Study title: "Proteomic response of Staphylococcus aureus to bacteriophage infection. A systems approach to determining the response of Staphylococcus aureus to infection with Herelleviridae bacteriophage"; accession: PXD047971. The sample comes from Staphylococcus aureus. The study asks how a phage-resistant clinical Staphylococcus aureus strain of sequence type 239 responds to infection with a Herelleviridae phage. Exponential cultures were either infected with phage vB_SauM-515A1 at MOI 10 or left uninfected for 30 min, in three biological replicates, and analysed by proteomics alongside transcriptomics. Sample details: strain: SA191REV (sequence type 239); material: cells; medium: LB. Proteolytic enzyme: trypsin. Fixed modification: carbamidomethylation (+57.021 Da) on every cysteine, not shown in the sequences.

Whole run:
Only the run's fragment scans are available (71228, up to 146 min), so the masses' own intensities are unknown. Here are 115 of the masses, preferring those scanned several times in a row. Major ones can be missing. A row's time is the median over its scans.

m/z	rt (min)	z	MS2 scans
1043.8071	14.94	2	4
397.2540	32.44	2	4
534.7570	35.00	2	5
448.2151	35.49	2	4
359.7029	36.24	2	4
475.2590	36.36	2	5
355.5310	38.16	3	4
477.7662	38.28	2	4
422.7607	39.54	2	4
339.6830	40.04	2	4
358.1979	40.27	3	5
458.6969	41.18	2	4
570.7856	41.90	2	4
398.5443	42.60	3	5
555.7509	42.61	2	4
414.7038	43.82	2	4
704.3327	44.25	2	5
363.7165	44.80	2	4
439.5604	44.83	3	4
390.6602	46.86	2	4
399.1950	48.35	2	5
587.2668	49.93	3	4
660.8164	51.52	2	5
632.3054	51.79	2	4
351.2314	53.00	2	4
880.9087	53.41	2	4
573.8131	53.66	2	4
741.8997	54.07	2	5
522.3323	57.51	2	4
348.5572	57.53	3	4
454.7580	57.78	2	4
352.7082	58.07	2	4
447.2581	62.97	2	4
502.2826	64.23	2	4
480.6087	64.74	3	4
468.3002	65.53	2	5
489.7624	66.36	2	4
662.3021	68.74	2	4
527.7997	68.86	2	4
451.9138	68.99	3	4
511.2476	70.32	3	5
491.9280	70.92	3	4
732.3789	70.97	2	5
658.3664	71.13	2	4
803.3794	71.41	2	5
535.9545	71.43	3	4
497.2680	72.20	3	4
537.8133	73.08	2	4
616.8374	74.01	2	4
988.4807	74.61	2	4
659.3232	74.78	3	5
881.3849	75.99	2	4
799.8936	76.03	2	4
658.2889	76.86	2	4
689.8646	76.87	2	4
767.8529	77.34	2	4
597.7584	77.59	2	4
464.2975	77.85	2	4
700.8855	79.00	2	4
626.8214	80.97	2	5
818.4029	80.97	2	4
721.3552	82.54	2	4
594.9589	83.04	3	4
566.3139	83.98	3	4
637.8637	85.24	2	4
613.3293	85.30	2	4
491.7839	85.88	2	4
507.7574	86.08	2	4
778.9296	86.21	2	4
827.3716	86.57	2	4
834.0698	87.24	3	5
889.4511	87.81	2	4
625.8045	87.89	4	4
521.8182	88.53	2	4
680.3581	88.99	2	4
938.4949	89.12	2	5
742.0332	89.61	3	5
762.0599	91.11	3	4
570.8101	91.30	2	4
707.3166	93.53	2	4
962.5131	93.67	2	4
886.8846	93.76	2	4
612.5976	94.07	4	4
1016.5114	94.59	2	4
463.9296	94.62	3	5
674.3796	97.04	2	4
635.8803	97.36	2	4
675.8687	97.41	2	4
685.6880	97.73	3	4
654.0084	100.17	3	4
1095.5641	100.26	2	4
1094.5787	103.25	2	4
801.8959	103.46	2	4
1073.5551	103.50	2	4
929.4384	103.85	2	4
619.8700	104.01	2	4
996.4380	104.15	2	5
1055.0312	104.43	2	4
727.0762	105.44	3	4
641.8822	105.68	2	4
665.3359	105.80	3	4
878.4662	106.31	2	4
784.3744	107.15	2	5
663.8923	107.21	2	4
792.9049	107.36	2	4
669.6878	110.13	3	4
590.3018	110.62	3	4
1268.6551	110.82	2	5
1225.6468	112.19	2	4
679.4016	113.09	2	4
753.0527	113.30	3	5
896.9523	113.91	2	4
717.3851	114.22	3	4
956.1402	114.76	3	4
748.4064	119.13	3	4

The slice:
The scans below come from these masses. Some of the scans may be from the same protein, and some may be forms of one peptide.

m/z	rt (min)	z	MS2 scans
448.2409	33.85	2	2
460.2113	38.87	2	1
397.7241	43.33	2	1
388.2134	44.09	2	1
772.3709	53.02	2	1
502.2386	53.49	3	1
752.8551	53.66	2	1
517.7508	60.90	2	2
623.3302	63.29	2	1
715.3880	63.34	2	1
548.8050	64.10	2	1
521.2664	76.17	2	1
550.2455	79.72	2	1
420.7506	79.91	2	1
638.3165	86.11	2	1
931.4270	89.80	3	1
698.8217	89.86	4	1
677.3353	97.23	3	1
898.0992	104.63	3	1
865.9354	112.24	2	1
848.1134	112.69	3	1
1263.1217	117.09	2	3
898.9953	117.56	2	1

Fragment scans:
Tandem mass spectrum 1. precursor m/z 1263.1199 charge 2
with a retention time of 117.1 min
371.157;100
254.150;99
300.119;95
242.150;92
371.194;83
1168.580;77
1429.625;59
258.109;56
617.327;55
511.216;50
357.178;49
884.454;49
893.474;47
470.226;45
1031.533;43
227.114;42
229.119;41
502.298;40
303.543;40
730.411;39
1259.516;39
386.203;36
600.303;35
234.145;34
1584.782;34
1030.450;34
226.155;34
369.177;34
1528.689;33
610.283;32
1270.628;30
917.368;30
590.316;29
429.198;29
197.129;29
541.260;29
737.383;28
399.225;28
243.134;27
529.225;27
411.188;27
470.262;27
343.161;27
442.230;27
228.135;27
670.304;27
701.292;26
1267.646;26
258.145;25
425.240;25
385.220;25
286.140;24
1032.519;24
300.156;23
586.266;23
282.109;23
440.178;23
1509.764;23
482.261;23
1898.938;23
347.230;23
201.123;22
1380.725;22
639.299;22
Best hit: GPVIDYENQELVHFFFNELSK, near certain, 99%
Protein: Aminoacyltransferase FemA (femA, P0A0A5)
Peak annotations:
226.155: a3
234.145: y2
254.150: b3
347.230: y3
357.178: int NEL
371.194: int QEL
425.240: int PVID
470.262: int QELV
482.261: b5
590.316: y5
737.383: y6
884.454: y7
1031.533: y8
1168.580: y9
1267.646: y10
1380.725: y11
1509.764: y12

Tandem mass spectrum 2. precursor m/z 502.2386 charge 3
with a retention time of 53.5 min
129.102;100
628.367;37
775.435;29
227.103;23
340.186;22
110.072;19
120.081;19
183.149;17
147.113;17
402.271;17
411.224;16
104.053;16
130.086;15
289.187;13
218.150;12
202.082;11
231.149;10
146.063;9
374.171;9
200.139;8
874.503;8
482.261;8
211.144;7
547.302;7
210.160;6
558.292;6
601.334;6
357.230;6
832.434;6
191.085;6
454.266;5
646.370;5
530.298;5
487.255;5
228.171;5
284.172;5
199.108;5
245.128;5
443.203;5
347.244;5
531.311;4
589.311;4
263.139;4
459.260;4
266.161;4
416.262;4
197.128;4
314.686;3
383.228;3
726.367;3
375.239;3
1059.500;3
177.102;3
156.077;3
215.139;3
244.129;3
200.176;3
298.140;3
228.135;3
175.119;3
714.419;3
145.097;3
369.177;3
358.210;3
Best hit: MSNLGFEHTGFHK, very likely, 90%
Protein: Aminoacyltransferase FemA (femA, P0A0A5)
Peak annotations:
104.053: M immonium
110.072: H immonium
120.081: F immonium
129.102: y1-H2O
130.086: y1-NH3
147.113: y1
191.085: a2
266.161: y2-H2O
284.172: y2
589.311: y5
726.367: y6
1059.500: y9
Likely co-fragmented peptide: KVFPELAAK (2+, m/z 501.80): y2 218.150, b2 228.171, y3 289.187, b3 375.239, y4 402.271, y5 531.311, b5 601.334, y6 628.367, b6 714.419, y7 775.435, y8 874.503

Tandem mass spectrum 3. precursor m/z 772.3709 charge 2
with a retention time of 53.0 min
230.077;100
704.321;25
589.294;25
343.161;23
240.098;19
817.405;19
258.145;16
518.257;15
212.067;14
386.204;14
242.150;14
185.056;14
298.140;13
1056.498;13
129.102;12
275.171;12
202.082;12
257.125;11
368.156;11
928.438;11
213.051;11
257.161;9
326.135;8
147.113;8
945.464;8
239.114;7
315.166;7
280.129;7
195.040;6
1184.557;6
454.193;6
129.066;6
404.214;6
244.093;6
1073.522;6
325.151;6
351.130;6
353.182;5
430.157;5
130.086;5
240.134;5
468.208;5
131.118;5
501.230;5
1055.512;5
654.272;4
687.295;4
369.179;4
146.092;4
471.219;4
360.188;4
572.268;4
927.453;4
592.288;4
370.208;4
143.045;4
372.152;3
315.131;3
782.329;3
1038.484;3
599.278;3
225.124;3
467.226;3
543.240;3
Best hit: DNLQQQLDANEQK, near certain, 99%
Protein: Aminoacyltransferase FemA (femA, P0A0A5)
Peak annotations:
129.102: y1-H2O
130.086: y1-NH3
147.113: y1
202.082: a2
212.067: b2-H2O
213.051: b2-NH3
230.077: b2
242.150: int LQ
244.093: int NE
257.125: int QQ
257.161: y2-H2O
258.145: y2-NH3
275.171: y2
315.131: int ANE
315.166: a3
325.151: b3-H2O
326.135: b3-NH3
343.161: b3
370.208: int LQQ
372.152: int NEQ
386.204: y3-H2O
404.214: y3
430.157: int DANE
454.193: b4-NH3
471.219: b4
501.230: y4-NH3
518.257: y4
572.268: y5-NH3
589.294: y5
592.288: y10-H2O(2+)
599.278: b5
687.295: y6-NH3
704.321: y6
817.405: y7
927.453: y8-H2O
928.438: y8-NH3
945.464: y8
1055.512: y9-H2O
1056.498: y9-NH3
1073.522: y9
1184.557: y10-NH3

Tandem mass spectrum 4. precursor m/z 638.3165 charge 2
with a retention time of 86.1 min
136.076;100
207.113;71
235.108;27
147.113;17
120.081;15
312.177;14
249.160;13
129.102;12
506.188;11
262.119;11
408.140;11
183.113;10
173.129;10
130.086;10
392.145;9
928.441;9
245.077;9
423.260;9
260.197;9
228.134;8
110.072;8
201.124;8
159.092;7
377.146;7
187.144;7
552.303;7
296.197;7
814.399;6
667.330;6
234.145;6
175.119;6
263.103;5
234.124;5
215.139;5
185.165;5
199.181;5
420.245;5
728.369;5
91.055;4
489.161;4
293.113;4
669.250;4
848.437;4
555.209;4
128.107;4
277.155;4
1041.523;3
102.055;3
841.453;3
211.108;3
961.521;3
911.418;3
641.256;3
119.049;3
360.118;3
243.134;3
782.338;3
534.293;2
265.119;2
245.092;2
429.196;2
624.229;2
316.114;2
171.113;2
Best hit: AYINFDEYIK, near certain, 99%
Protein: Aminoacyltransferase FemA (femA, P0A0A5)
Peak annotations:
102.055: E immonium
120.081: F immonium
129.102: y1-H2O
130.086: y1-NH3
136.076: Y immonium
147.113: y1
207.113: a2
228.134: int IN
234.124: int NF-CO
235.108: b2
245.077: int DE
249.160: int YI-CO
260.197: y2
262.119: int NF
263.103: int FD
265.119: int EY-CO
277.155: int YI
293.113: int EY
377.146: int NFD
392.145: int FDE
408.140: int DEY
423.260: y3
506.188: int NFDE
534.293: y4-H2O
552.303: y4
555.209: int FDEY
667.330: y5
814.399: y6
911.418: y7-NH3
928.441: y7
1041.523: y8

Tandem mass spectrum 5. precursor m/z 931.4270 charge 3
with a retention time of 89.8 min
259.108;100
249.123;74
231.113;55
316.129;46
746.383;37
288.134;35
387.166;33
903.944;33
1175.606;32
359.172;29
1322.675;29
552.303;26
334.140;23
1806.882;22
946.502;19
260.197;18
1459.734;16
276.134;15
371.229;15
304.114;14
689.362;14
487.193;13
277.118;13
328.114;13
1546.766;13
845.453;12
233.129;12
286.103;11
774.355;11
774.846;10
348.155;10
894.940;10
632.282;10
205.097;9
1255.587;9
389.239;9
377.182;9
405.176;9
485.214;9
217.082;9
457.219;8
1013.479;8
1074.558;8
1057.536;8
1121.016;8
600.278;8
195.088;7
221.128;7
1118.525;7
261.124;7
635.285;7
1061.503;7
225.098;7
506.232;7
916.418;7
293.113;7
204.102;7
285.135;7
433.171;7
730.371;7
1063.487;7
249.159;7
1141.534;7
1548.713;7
Best hit: EFGAFTDSMPYSHFTQTVGHYELK, near certain, 99%
Protein: Aminoacyltransferase FemA (femA, P0A0A5)
Peak annotations:
195.088: int GH
205.097: int FG
217.082: int TD
225.098: int SH
233.129: int PY-CO
249.123: a2
259.108: b2-H2O
260.197: y2
261.124: int PY
276.134: int FGA
277.118: b2
285.135: int HF
286.103: int TDS-H2O
293.113: int YE
304.114: int TDS
316.129: b3-H2O
334.140: b3
348.155: int PYS
371.229: y3-H2O
377.182: a4
387.166: b4-H2O
389.239: y3
405.176: b4
457.219: int VGHY
485.214: int PYSH
487.193: int GHYE
552.303: y4
632.282: int PYSHF
635.285: b6-H2O
689.362: y5
730.371: y12(2+)
746.383: y6
845.453: y7
894.940: y15-H2O(2+)
903.944: y15(2+)
946.502: y8
1057.536: y9-NH3
1074.558: y9
1121.016: y19(2+)
1175.606: y10
1322.675: y11
1459.734: y12
1546.766: y13
1806.882: y15

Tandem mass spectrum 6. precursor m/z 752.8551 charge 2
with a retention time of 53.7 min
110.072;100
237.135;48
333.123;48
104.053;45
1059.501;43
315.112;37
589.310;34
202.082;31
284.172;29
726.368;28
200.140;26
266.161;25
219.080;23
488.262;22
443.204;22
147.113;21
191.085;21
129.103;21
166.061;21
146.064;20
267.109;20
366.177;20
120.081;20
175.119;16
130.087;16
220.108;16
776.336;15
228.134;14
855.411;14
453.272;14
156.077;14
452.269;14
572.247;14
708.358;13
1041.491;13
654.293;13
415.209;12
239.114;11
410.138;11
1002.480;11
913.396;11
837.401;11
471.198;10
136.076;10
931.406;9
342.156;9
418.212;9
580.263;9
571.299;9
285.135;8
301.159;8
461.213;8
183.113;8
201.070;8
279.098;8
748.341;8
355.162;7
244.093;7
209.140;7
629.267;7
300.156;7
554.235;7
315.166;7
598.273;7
Same neutral mass as scan 2, in a different charge state and at about the same time. Recurring here: scan 2's y1, y2, y5, y6 and y9.
Best hit: MSNLGFEHTGFHK, near certain, 99%
Protein: Aminoacyltransferase FemA (femA, P0A0A5)
Peak annotations:
104.053: M immonium
110.072: H immonium
120.081: F immonium
129.103: y1-H2O
130.087: y1-NH3
147.113: y1
191.085: a2
200.140: int NL-CO
201.070: b2-H2O
202.082: int SN
219.080: b2
228.134: int NL
239.114: int HT
266.161: y2-H2O
267.109: int EH
284.172: y2
285.135: int FH
315.112: b3-H2O
315.166: int SNL
333.123: b3
342.156: int GFH
443.204: int HTGF
471.198: int GFEH
488.262: y4
571.299: y5-H2O
589.310: y5
708.358: y6-H2O
726.368: y6
837.401: y7-H2O
855.411: y7
1002.480: y8
1041.491: y9-H2O
1059.501: y9

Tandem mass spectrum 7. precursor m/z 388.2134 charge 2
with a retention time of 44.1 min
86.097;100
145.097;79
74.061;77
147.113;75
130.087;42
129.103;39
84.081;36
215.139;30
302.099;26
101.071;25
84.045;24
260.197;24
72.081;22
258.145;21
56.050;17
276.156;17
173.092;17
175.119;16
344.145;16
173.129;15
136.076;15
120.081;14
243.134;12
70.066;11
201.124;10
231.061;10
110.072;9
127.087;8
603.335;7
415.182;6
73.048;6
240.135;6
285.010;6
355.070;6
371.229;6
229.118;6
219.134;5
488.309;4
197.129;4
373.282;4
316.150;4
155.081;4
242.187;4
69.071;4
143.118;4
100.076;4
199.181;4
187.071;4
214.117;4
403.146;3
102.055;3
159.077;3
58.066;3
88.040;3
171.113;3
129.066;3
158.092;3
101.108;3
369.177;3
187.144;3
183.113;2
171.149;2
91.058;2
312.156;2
Best hit: TADDIIK, near certain, 99%
Protein: Aminoacyltransferase FemA (femA, P0A0A5)
Peak annotations:
74.061: a1
84.081: K-NH3 immonium
86.097: L/I immonium
88.040: D immonium
101.108: K immonium
129.103: y1-H2O
130.087: y1-NH3
145.097: a2
147.113: y1
155.081: b2-H2O
159.077: int AD-CO
173.092: b2
187.071: int AD
201.124: int DI-CO
229.118: int DI
231.061: int DD
242.187: y2-H2O
260.197: y2
302.099: int ADD
344.145: int DDI
373.282: y3
403.146: b4
415.182: int ADDI
488.309: y4
603.335: y5

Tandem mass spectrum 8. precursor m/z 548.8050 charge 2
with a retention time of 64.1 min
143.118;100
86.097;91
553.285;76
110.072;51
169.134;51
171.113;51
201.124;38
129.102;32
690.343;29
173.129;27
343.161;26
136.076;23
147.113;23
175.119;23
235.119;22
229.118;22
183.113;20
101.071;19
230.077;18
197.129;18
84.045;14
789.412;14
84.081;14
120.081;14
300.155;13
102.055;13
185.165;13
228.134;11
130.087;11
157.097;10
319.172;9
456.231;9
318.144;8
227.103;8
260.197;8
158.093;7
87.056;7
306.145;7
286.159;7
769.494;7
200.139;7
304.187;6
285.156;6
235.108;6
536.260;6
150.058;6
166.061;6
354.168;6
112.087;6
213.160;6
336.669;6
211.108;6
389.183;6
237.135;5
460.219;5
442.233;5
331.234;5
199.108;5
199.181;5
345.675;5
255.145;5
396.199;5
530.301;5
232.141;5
Best hit: PVYAAYTALK, long shot, 35%
Protein: Aminoacyltransferase FemA (femA, P0A0A5), if the peptide is right
Peak annotations:
84.081: K-NH3 immonium
86.097: L/I immonium
129.102: y1-H2O
130.087: y1-NH3
136.076: Y immonium
147.113: y1
169.134: a2
197.129: b2
260.197: y2
306.145: int YAA
331.234: y3
442.233: y8-NH3(2+)

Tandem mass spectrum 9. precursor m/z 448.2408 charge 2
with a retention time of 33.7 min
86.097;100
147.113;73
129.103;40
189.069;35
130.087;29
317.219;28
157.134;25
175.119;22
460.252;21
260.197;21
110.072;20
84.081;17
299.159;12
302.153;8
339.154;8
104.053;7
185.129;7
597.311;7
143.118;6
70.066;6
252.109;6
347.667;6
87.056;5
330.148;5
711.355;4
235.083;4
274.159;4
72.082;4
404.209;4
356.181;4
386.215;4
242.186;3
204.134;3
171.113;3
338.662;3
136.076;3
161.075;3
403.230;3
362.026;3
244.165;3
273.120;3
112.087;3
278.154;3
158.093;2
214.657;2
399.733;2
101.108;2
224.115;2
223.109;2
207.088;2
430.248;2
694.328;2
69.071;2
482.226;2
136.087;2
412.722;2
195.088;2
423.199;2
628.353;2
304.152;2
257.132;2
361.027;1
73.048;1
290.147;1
Best hit: ALNHGIDR, near certain, 99%
Protein: Aminoacyltransferase FemA (femA, P0A0A5)
Peak annotations:
86.097: L/I immonium
87.056: N immonium
110.072: H immonium
112.087: R-NH3 immonium
157.134: a2
158.093: y1-NH3
175.119: y1
185.129: b2
273.120: y2-NH3
290.147: y2
299.159: y5(2+)
347.667: y6-NH3(2+)
356.181: y6(2+)
403.230: y3
404.209: y7-NH3(2+)
412.722: y7(2+)
423.199: int HGID
460.252: y4
597.311: y5
694.328: y6-NH3
711.355: y6

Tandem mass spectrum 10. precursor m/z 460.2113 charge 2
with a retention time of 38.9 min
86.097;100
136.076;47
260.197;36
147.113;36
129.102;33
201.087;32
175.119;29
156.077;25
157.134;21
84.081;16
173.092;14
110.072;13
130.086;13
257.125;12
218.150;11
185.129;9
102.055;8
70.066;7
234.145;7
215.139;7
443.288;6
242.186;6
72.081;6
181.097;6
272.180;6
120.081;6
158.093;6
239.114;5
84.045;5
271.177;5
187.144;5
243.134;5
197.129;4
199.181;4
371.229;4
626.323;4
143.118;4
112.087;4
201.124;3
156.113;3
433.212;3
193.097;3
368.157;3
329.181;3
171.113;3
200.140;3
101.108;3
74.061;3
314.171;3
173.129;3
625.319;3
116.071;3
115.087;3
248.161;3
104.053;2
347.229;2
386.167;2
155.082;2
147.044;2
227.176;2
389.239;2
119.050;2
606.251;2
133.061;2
Best hit: LAEGYETH, long shot, 35%
Protein: Aminoacyltransferase FemA (femA, P0A0A5), if the peptide is right
Peak annotations:
74.061: T immonium
84.045: E-H2O immonium
86.097: L/I immonium
102.055: E immonium
110.072: H immonium
136.076: Y immonium
156.077: y1
157.134: a2
185.129: b2
239.114: y2-H2O
257.125: y2
314.171: b3
368.157: y3-H2O
386.167: y3
606.251: y5

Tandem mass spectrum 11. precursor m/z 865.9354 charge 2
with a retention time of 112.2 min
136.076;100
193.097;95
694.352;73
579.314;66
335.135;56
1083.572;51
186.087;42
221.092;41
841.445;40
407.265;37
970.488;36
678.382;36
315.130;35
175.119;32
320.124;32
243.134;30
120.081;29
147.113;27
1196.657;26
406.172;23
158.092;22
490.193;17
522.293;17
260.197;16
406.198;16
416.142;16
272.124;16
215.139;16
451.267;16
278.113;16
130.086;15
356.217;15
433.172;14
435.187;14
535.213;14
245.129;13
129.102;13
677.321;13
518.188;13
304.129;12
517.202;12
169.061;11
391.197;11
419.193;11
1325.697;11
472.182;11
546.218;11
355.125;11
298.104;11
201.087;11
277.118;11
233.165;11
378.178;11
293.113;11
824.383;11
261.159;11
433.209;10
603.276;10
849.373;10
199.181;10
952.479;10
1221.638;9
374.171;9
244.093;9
Best hit: GYNAEIIEYVGDFIK, near certain, 99%
Protein: Aminoacyltransferase FemA (femA, P0A0A5)
Peak annotations:
120.081: F immonium
129.102: y1-H2O
130.086: y1-NH3
136.076: Y immonium
147.113: y1
158.092: int NA-CO
186.087: int NA
193.097: a2
201.087: int AE
215.139: int EI-CO
221.092: b2
233.165: int FI-CO
243.134: int EI
260.197: y2
261.159: int FI
272.124: int VGD
278.113: int YN
293.113: int EY
315.130: int NAE
320.124: int GDF
335.135: b3
356.217: int EII
378.178: a4
406.172: b4
406.198: int IEY
407.265: y3
419.193: int VGDF
433.209: int GDFI
435.187: int YVGD
517.202: b5-H2O
518.188: b5-NH3
522.293: y4
535.213: b5
579.314: y5
678.382: y6
841.445: y7
952.479: y8-H2O
970.488: y8
1083.572: y9
1196.657: y10
1325.697: y11

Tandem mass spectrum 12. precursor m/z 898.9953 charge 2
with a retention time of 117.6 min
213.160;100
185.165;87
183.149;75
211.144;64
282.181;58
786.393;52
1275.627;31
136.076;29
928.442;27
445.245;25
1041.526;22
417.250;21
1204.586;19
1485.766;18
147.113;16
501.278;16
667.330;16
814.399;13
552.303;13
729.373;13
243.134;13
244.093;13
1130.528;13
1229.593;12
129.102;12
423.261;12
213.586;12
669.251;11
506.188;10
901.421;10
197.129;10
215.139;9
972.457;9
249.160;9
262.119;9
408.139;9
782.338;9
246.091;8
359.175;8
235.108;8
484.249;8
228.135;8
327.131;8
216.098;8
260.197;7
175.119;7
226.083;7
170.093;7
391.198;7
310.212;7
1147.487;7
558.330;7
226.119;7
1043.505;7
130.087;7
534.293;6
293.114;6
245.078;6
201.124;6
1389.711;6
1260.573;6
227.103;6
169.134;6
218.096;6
Relative to scan 4, the neutral mass is about 521.36 Da heavier. Shared peaks include scan 4's y1, y2, y3, y4, y5, y6, y7 and y8.
Best hit: VLVPLAYINFDEYIK, near certain, 99%
Protein: Aminoacyltransferase FemA (femA, P0A0A5)
Peak annotations:
129.102: y1-H2O
130.087: y1-NH3
136.076: Y immonium
147.113: y1
185.165: a2
213.160: b2
260.197: y2
282.181: int PLA
310.212: int LVP
391.198: int YIN
408.139: int DEY
423.261: y3
445.245: int PLAY
506.188: int NFDE
534.293: y4-H2O
552.303: y4
558.330: int PLAYI
667.330: y5
814.399: y6
928.442: y7
1041.526: y8
1204.586: y9
1275.627: y10
1485.766: y12

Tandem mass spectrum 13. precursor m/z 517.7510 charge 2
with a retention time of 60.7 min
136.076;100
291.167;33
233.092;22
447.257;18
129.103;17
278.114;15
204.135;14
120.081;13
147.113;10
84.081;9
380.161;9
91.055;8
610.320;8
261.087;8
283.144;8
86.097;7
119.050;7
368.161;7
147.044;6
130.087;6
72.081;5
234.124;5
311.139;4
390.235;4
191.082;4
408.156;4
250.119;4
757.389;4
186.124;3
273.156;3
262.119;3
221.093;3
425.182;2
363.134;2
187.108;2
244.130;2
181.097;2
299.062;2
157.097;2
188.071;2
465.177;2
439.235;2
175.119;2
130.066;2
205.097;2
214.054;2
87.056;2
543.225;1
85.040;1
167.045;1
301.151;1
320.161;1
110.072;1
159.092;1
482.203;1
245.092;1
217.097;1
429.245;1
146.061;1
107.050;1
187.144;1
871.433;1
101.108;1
Best hit: YNFYGVSGK, near certain, 99%
Protein: Aminoacyltransferase FemA (femA, P0A0A5)
Peak annotations:
72.081: V immonium
84.081: K-NH3 immonium
87.056: N immonium
101.108: K immonium
120.081: F immonium
129.103: y1-H2O
130.087: y1-NH3
136.076: Y immonium
147.113: y1
157.097: int GV
186.124: y2-H2O
187.108: y2-NH3
204.135: y2
221.093: int YG
234.124: int NF-CO
244.130: int GVS
250.119: a2
261.087: b2-NH3
262.119: int NF
273.156: y3-H2O
278.114: b2
283.144: int FY-CO
291.167: y3
301.151: int GVSG
311.139: int FY
320.161: int YGV
368.161: int FYG
390.235: y4
408.156: b3-NH3
425.182: b3
429.245: y5-H2O
447.257: y5
482.203: int NFYG
610.320: y6
757.389: y7
871.433: y8

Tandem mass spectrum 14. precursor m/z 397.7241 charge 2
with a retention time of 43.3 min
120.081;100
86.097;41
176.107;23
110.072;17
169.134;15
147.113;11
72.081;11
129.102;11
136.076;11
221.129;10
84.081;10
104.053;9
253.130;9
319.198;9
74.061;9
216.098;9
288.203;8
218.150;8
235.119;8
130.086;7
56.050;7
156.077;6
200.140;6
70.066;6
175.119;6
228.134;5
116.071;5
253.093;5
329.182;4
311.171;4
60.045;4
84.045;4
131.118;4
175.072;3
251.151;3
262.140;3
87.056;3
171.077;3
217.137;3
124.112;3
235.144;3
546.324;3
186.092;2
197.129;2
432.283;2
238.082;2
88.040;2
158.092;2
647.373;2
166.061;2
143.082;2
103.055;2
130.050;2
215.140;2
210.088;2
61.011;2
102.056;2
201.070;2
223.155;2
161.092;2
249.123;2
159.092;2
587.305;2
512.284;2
Best hit: FTNLTAK, near certain, 99%
Protein: Aminoacyltransferase FemA (femA, P0A0A5)
Peak annotations:
74.061: T immonium
84.081: K-NH3 immonium
86.097: L/I immonium
87.056: N immonium
120.081: F immonium
129.102: y1-H2O
130.086: y1-NH3
147.113: y1
197.129: int LT-H2O
200.140: y2-H2O
215.140: int LT
216.098: int TN
218.150: y2
221.129: a2
228.134: int NL
249.123: b2
311.171: int TNL-H2O
319.198: y3
329.182: int TNL
432.283: y4
546.324: y5
647.373: y6

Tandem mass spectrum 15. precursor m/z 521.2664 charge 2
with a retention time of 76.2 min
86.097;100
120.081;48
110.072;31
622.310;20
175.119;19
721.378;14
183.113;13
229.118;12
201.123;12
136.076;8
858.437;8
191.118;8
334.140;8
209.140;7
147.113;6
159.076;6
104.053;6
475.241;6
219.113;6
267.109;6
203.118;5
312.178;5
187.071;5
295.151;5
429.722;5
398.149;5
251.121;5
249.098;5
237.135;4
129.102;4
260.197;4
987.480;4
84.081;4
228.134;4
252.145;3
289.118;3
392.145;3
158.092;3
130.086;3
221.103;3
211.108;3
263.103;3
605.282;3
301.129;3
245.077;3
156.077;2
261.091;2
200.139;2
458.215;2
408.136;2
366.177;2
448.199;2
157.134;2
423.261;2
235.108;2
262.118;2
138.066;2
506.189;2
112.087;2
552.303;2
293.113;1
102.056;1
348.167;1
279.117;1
Relative to scan 4, the neutral mass is about 234.10 Da lighter. Shared peaks include that scan's y1, y2, y3 and y4.
Best hit: INFDEYIK, likely, 65%
Protein: Aminoacyltransferase FemA (femA, P0A0A5), if the peptide is right
Peak annotations:
84.081: K-NH3 immonium
86.097: L/I immonium
102.056: E immonium
120.081: F immonium
129.102: y1-H2O
130.086: y1-NH3
136.076: Y immonium
147.113: y1
200.139: a2
211.108: b2-NH3
228.134: b2
260.197: y2
392.145: int FDE
423.261: y3
506.189: int NFDE
552.303: y4

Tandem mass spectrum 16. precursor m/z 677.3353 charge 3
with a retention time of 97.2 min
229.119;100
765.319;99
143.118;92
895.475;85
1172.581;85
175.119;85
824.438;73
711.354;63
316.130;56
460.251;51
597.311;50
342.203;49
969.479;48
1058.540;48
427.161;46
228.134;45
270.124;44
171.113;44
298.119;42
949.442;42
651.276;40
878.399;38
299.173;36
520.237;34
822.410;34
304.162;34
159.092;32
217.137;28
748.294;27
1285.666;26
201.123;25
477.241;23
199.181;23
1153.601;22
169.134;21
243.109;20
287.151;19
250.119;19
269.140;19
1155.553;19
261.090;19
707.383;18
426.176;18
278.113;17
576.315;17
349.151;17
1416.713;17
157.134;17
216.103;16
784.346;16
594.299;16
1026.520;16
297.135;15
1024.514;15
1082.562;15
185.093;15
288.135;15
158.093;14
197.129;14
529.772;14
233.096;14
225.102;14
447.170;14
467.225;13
Compared with scan 9, this peptide measures about 1134.52 Da heavier. Recurring here: scan 9's y1, y4, y5 and y6.
Best hit: AVQWEMINYALNHGIDR, near certain, 99%
Protein: Aminoacyltransferase FemA (femA, P0A0A5)
Peak annotations:
143.118: a2
158.093: y1-NH3
159.092: W immonium
171.113: b2
175.119: y1
299.173: b3
349.151: int NYA
447.170: int WEM
460.251: y4
529.772: y9(2+)
597.311: y5
711.354: y6
824.438: y7
895.475: y8
1058.540: y9
1155.553: y10-NH3
1172.581: y10
1285.666: y11
1416.713: y12

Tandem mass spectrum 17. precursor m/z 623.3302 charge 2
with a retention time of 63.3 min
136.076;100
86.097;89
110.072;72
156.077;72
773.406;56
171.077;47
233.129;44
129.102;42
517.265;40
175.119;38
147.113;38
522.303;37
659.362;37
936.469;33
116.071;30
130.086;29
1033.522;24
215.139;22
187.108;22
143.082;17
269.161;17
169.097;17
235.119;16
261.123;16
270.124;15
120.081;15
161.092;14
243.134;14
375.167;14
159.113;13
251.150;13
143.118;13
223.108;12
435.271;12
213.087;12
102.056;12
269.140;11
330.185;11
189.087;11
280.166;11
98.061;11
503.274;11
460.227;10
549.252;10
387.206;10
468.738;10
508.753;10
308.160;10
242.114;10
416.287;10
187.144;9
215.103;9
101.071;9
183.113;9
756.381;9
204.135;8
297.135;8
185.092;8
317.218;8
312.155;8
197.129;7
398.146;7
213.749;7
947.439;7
Best hit: unidentified

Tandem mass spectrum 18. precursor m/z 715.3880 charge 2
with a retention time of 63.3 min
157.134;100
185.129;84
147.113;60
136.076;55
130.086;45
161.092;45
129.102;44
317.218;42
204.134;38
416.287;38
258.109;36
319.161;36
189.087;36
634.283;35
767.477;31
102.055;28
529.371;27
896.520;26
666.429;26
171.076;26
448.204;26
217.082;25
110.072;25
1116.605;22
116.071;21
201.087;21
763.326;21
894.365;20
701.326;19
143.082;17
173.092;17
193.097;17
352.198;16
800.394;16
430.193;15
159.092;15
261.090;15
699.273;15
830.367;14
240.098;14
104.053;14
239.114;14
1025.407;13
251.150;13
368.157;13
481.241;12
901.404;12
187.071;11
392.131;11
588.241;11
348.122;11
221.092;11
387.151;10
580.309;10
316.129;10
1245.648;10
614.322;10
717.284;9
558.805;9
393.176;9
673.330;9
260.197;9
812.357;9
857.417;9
Best hit: LAEGYETHLVGIK, near certain, 99%
Protein: Aminoacyltransferase FemA (femA, P0A0A5)
Peak annotations:
102.055: E immonium
110.072: H immonium
129.102: y1-H2O
130.086: y1-NH3
136.076: Y immonium
147.113: y1
157.134: a2
173.092: int AE-CO
185.129: b2
187.071: int EG
193.097: int GY-CO
201.087: int AE
221.092: int GY
239.114: int TH
240.098: int AEG-H2O
251.150: int HL
258.109: int AEG
260.197: y2
317.218: y3
352.198: int THL
368.157: int ETH
416.287: y4
481.241: int ETHL
529.371: y5
558.805: y10(2+)
614.322: y11-H2O(2+)
666.429: y6
767.477: y7
896.520: y8
901.404: b8
1116.605: y10
1245.648: y11
Likely co-fragmented peptide: TSSEMMEWEDGK (2+, m/z 715.28): b2 189.087, y2 204.134, y3 319.161, y4 448.204, y5 634.283, y6 763.326, y7 894.365, y8 1025.407

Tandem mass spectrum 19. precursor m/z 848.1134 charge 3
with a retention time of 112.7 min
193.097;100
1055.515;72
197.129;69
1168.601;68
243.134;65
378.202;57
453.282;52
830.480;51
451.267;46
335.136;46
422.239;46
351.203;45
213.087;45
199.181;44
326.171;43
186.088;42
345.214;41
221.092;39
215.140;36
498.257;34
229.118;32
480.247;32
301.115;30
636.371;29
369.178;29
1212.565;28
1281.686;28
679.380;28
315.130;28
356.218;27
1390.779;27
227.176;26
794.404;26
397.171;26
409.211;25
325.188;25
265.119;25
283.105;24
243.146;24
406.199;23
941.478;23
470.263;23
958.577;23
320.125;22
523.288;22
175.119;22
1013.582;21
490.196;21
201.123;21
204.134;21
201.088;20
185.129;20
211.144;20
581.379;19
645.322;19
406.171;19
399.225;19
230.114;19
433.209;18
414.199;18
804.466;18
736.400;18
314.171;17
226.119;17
Compared with scan 11, this peptide measures about 811.46 Da heavier. Recurring here: scan 11's b2, b3 and b4. Shifted by that mass: scan 11's y1 to 958.577 (y8 here), y5 to 1390.779 (y12 here).
Best hit: GYNAEIIEYVGDFIKPINKPVY, very likely, 90%
Protein: Aminoacyltransferase FemA (femA, P0A0A5)
Peak annotations:
193.097: a2
221.092: b2
335.136: b3
378.202: y3
406.171: b4
830.480: y7
958.577: y8
1390.779: y12

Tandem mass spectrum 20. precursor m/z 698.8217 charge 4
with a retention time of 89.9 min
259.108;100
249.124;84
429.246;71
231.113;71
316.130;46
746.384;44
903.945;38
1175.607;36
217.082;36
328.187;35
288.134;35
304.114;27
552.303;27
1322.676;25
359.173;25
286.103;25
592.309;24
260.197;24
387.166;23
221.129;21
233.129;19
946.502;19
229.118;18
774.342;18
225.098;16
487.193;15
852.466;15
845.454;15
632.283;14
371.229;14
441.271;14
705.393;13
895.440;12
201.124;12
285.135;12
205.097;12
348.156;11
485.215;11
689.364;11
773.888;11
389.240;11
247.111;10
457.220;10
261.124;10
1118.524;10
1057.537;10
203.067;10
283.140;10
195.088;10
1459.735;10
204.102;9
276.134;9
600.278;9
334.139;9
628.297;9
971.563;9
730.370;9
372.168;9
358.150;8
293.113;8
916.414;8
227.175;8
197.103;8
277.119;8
The same neutral mass as scan 5, in a different charge state and at about the same time. Recurring here: that scan's y6, y7, y8, y10, y11, y12, y12(2+) and y15(2+).
Best hit: EFGAFTDSMPYSHFTQTVGHYELK, near certain, 99%
Protein: Aminoacyltransferase FemA (femA, P0A0A5)
Peak annotations:
195.088: int GH
197.103: int SH-CO
201.124: int TV
203.067: int DS
205.097: int FG
217.082: int TD
225.098: int SH
233.129: int PY-CO
249.124: a2
259.108: b2-H2O
260.197: y2
261.124: int PY
276.134: int FGA
277.119: b2
285.135: int HF
286.103: int TDS-H2O
293.113: int YE
304.114: int TDS
316.130: b3-H2O
334.139: b3
348.156: int PYS
358.150: int GHY
371.229: y3-H2O
372.168: int SHF
387.166: b4-H2O
389.240: y3
457.220: int VGHY
485.215: int PYSH
487.193: int GHYE
552.303: y4
632.283: int PYSHF
689.364: y5
730.370: y12(2+)
746.384: y6
773.888: y13(2+)
845.454: y7
895.440: y15-NH3(2+)
903.945: y15(2+)
946.502: y8
1057.537: y9-NH3
1175.607: y10
1322.676: y11
1459.735: y12

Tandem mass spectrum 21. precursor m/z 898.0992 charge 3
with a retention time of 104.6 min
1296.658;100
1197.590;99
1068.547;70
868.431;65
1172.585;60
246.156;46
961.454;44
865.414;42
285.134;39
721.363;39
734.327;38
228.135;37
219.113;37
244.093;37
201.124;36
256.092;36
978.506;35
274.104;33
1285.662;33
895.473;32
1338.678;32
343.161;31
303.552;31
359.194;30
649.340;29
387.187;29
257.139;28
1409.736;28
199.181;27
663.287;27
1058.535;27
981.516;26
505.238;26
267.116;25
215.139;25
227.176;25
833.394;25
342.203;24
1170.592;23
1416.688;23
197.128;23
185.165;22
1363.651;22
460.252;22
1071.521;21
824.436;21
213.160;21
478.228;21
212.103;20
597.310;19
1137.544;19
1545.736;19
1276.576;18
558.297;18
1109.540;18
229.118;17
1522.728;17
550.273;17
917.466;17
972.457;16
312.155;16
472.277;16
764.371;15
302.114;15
Against scan 16, the neutral mass is about 662.29 Da heavier. Recurring here: scan 16's y4, y5, y7, y8, y9, y10 and y11. Moved by the same mass: scan 16's b2 to 833.394 (b8 here), b3 to 961.454 (b9 here).
Best hit: HFAGSYAVQWEMINYALNHGIDR, near certain, 99%
Protein: Aminoacyltransferase FemA (femA, P0A0A5)
Peak annotations:
257.139: a2
285.134: b2
460.252: y4
597.310: y5
663.287: b6
734.327: b7
764.371: y13-H2O(2+)
824.436: y7
833.394: b8
895.473: y8
961.454: b9
1058.535: y9
1172.585: y10
1276.576: b11
1285.662: y11
1545.736: y13

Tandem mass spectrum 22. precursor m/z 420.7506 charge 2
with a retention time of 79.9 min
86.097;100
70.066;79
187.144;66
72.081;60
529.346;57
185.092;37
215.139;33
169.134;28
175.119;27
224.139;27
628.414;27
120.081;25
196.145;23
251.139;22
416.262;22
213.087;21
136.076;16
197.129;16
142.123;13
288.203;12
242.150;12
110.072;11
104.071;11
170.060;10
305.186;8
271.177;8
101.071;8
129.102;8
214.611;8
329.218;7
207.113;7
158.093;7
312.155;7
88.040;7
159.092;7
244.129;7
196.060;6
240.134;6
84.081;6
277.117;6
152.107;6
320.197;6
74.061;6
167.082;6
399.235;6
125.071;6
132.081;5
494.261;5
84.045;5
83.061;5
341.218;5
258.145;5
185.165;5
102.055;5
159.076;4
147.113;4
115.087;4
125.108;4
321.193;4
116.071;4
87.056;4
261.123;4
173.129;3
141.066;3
Best hit: DPVLQIR, near certain, 98%
Protein: Aminoacyltransferase FemA (femA, P0A0A5)
Peak annotations:
70.066: P immonium
72.081: V immonium
84.045: Q-NH3 immonium
86.097: L/I immonium
88.040: a1
101.071: Q immonium
158.093: y1-NH3
169.134: int PV-CO
175.119: y1
185.092: a2
197.129: int PV
213.087: b2
242.150: int LQ
271.177: y2-NH3
288.203: y2
312.155: b3
341.218: int VLQ
399.235: y3-NH3
416.262: y3
529.346: y4
628.414: y5

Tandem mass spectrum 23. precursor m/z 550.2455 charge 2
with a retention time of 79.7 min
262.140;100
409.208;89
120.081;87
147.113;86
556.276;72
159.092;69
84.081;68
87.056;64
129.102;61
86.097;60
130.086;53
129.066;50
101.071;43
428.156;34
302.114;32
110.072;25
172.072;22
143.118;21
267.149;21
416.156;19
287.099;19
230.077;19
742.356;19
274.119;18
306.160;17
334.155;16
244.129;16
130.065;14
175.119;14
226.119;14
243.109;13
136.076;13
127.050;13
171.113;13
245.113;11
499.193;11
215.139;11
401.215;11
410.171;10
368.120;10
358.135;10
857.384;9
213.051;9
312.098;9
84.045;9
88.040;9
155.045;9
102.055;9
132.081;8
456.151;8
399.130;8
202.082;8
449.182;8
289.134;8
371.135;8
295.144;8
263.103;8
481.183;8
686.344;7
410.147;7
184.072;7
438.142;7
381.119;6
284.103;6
Best hit: AGNDWFFDK, near certain, 99%
Protein: Aminoacyltransferase FemA (femA, P0A0A5)
Peak annotations:
84.081: K-NH3 immonium
87.056: N immonium
88.040: D immonium
101.071: a2
120.081: F immonium
129.066: b2
129.102: y1-H2O
130.086: y1-NH3
147.113: y1
159.092: W immonium
172.072: int GN
202.082: int ND-CO
230.077: int ND
243.109: b3
244.129: y2-H2O
245.113: y2-NH3
262.140: y2
263.103: int FD
267.149: int FF-CO
274.119: int DW-CO
287.099: int GND
295.144: int FF
302.114: int DW
306.160: int WF-CO
334.155: int WF
358.135: b4
409.208: y3
410.171: int FFD
416.156: int NDW
449.182: int DWF
556.276: y4
742.356: y5
857.384: y6

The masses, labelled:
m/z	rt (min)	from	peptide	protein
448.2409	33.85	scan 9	ALNHGIDR	femA
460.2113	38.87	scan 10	LAEGYETH (only a guess)	femA, if the peptide is right
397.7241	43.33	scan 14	FTNLTAK	femA
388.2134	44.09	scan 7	TADDIIK	femA
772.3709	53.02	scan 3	DNLQQQLDANEQK	femA
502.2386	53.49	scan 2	MSNLGFEHTGFHK	femA
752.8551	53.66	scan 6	MSNLGFEHTGFHK	femA
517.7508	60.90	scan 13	YNFYGVSGK	femA
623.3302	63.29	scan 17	no label	-
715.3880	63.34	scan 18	LAEGYETHLVGIK	femA
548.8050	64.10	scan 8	PVYAAYTALK (only a guess)	femA, if the peptide is right
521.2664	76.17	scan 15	INFDEYIK (uncertain)	femA, if the peptide is right
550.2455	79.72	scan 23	AGNDWFFDK	femA
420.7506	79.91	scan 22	DPVLQIR	femA
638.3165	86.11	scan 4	AYINFDEYIK	femA
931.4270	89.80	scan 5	EFGAFTDSMPYSHFTQTVGHYELK	femA
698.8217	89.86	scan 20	EFGAFTDSMPYSHFTQTVGHYELK	femA
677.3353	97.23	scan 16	AVQWEMINYALNHGIDR	femA
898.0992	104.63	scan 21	HFAGSYAVQWEMINYALNHGIDR	femA
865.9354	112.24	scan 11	GYNAEIIEYVGDFIK	femA
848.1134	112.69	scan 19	GYNAEIIEYVGDFIKPINKPVY	femA
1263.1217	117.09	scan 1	GPVIDYENQELVHFFFNELSK	femA
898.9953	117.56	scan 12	VLVPLAYINFDEYIK	femA

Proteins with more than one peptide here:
- Scans 1, 2, 3, 4, 5, 6, 7, 9, 11, 12, 13, 14, 16, 18, 19, 20, 21, 22 and 23: 17 peptides of Aminoacyltransferase FemA (femA, P0A0A5). These scans cover residues 3-46, 75-95, 126-147, 150-156, 167-173, 236-250, 284-296, 338-369 and 385-406 of its 420 residues. Scans 8, 10 and 15 may belong here too.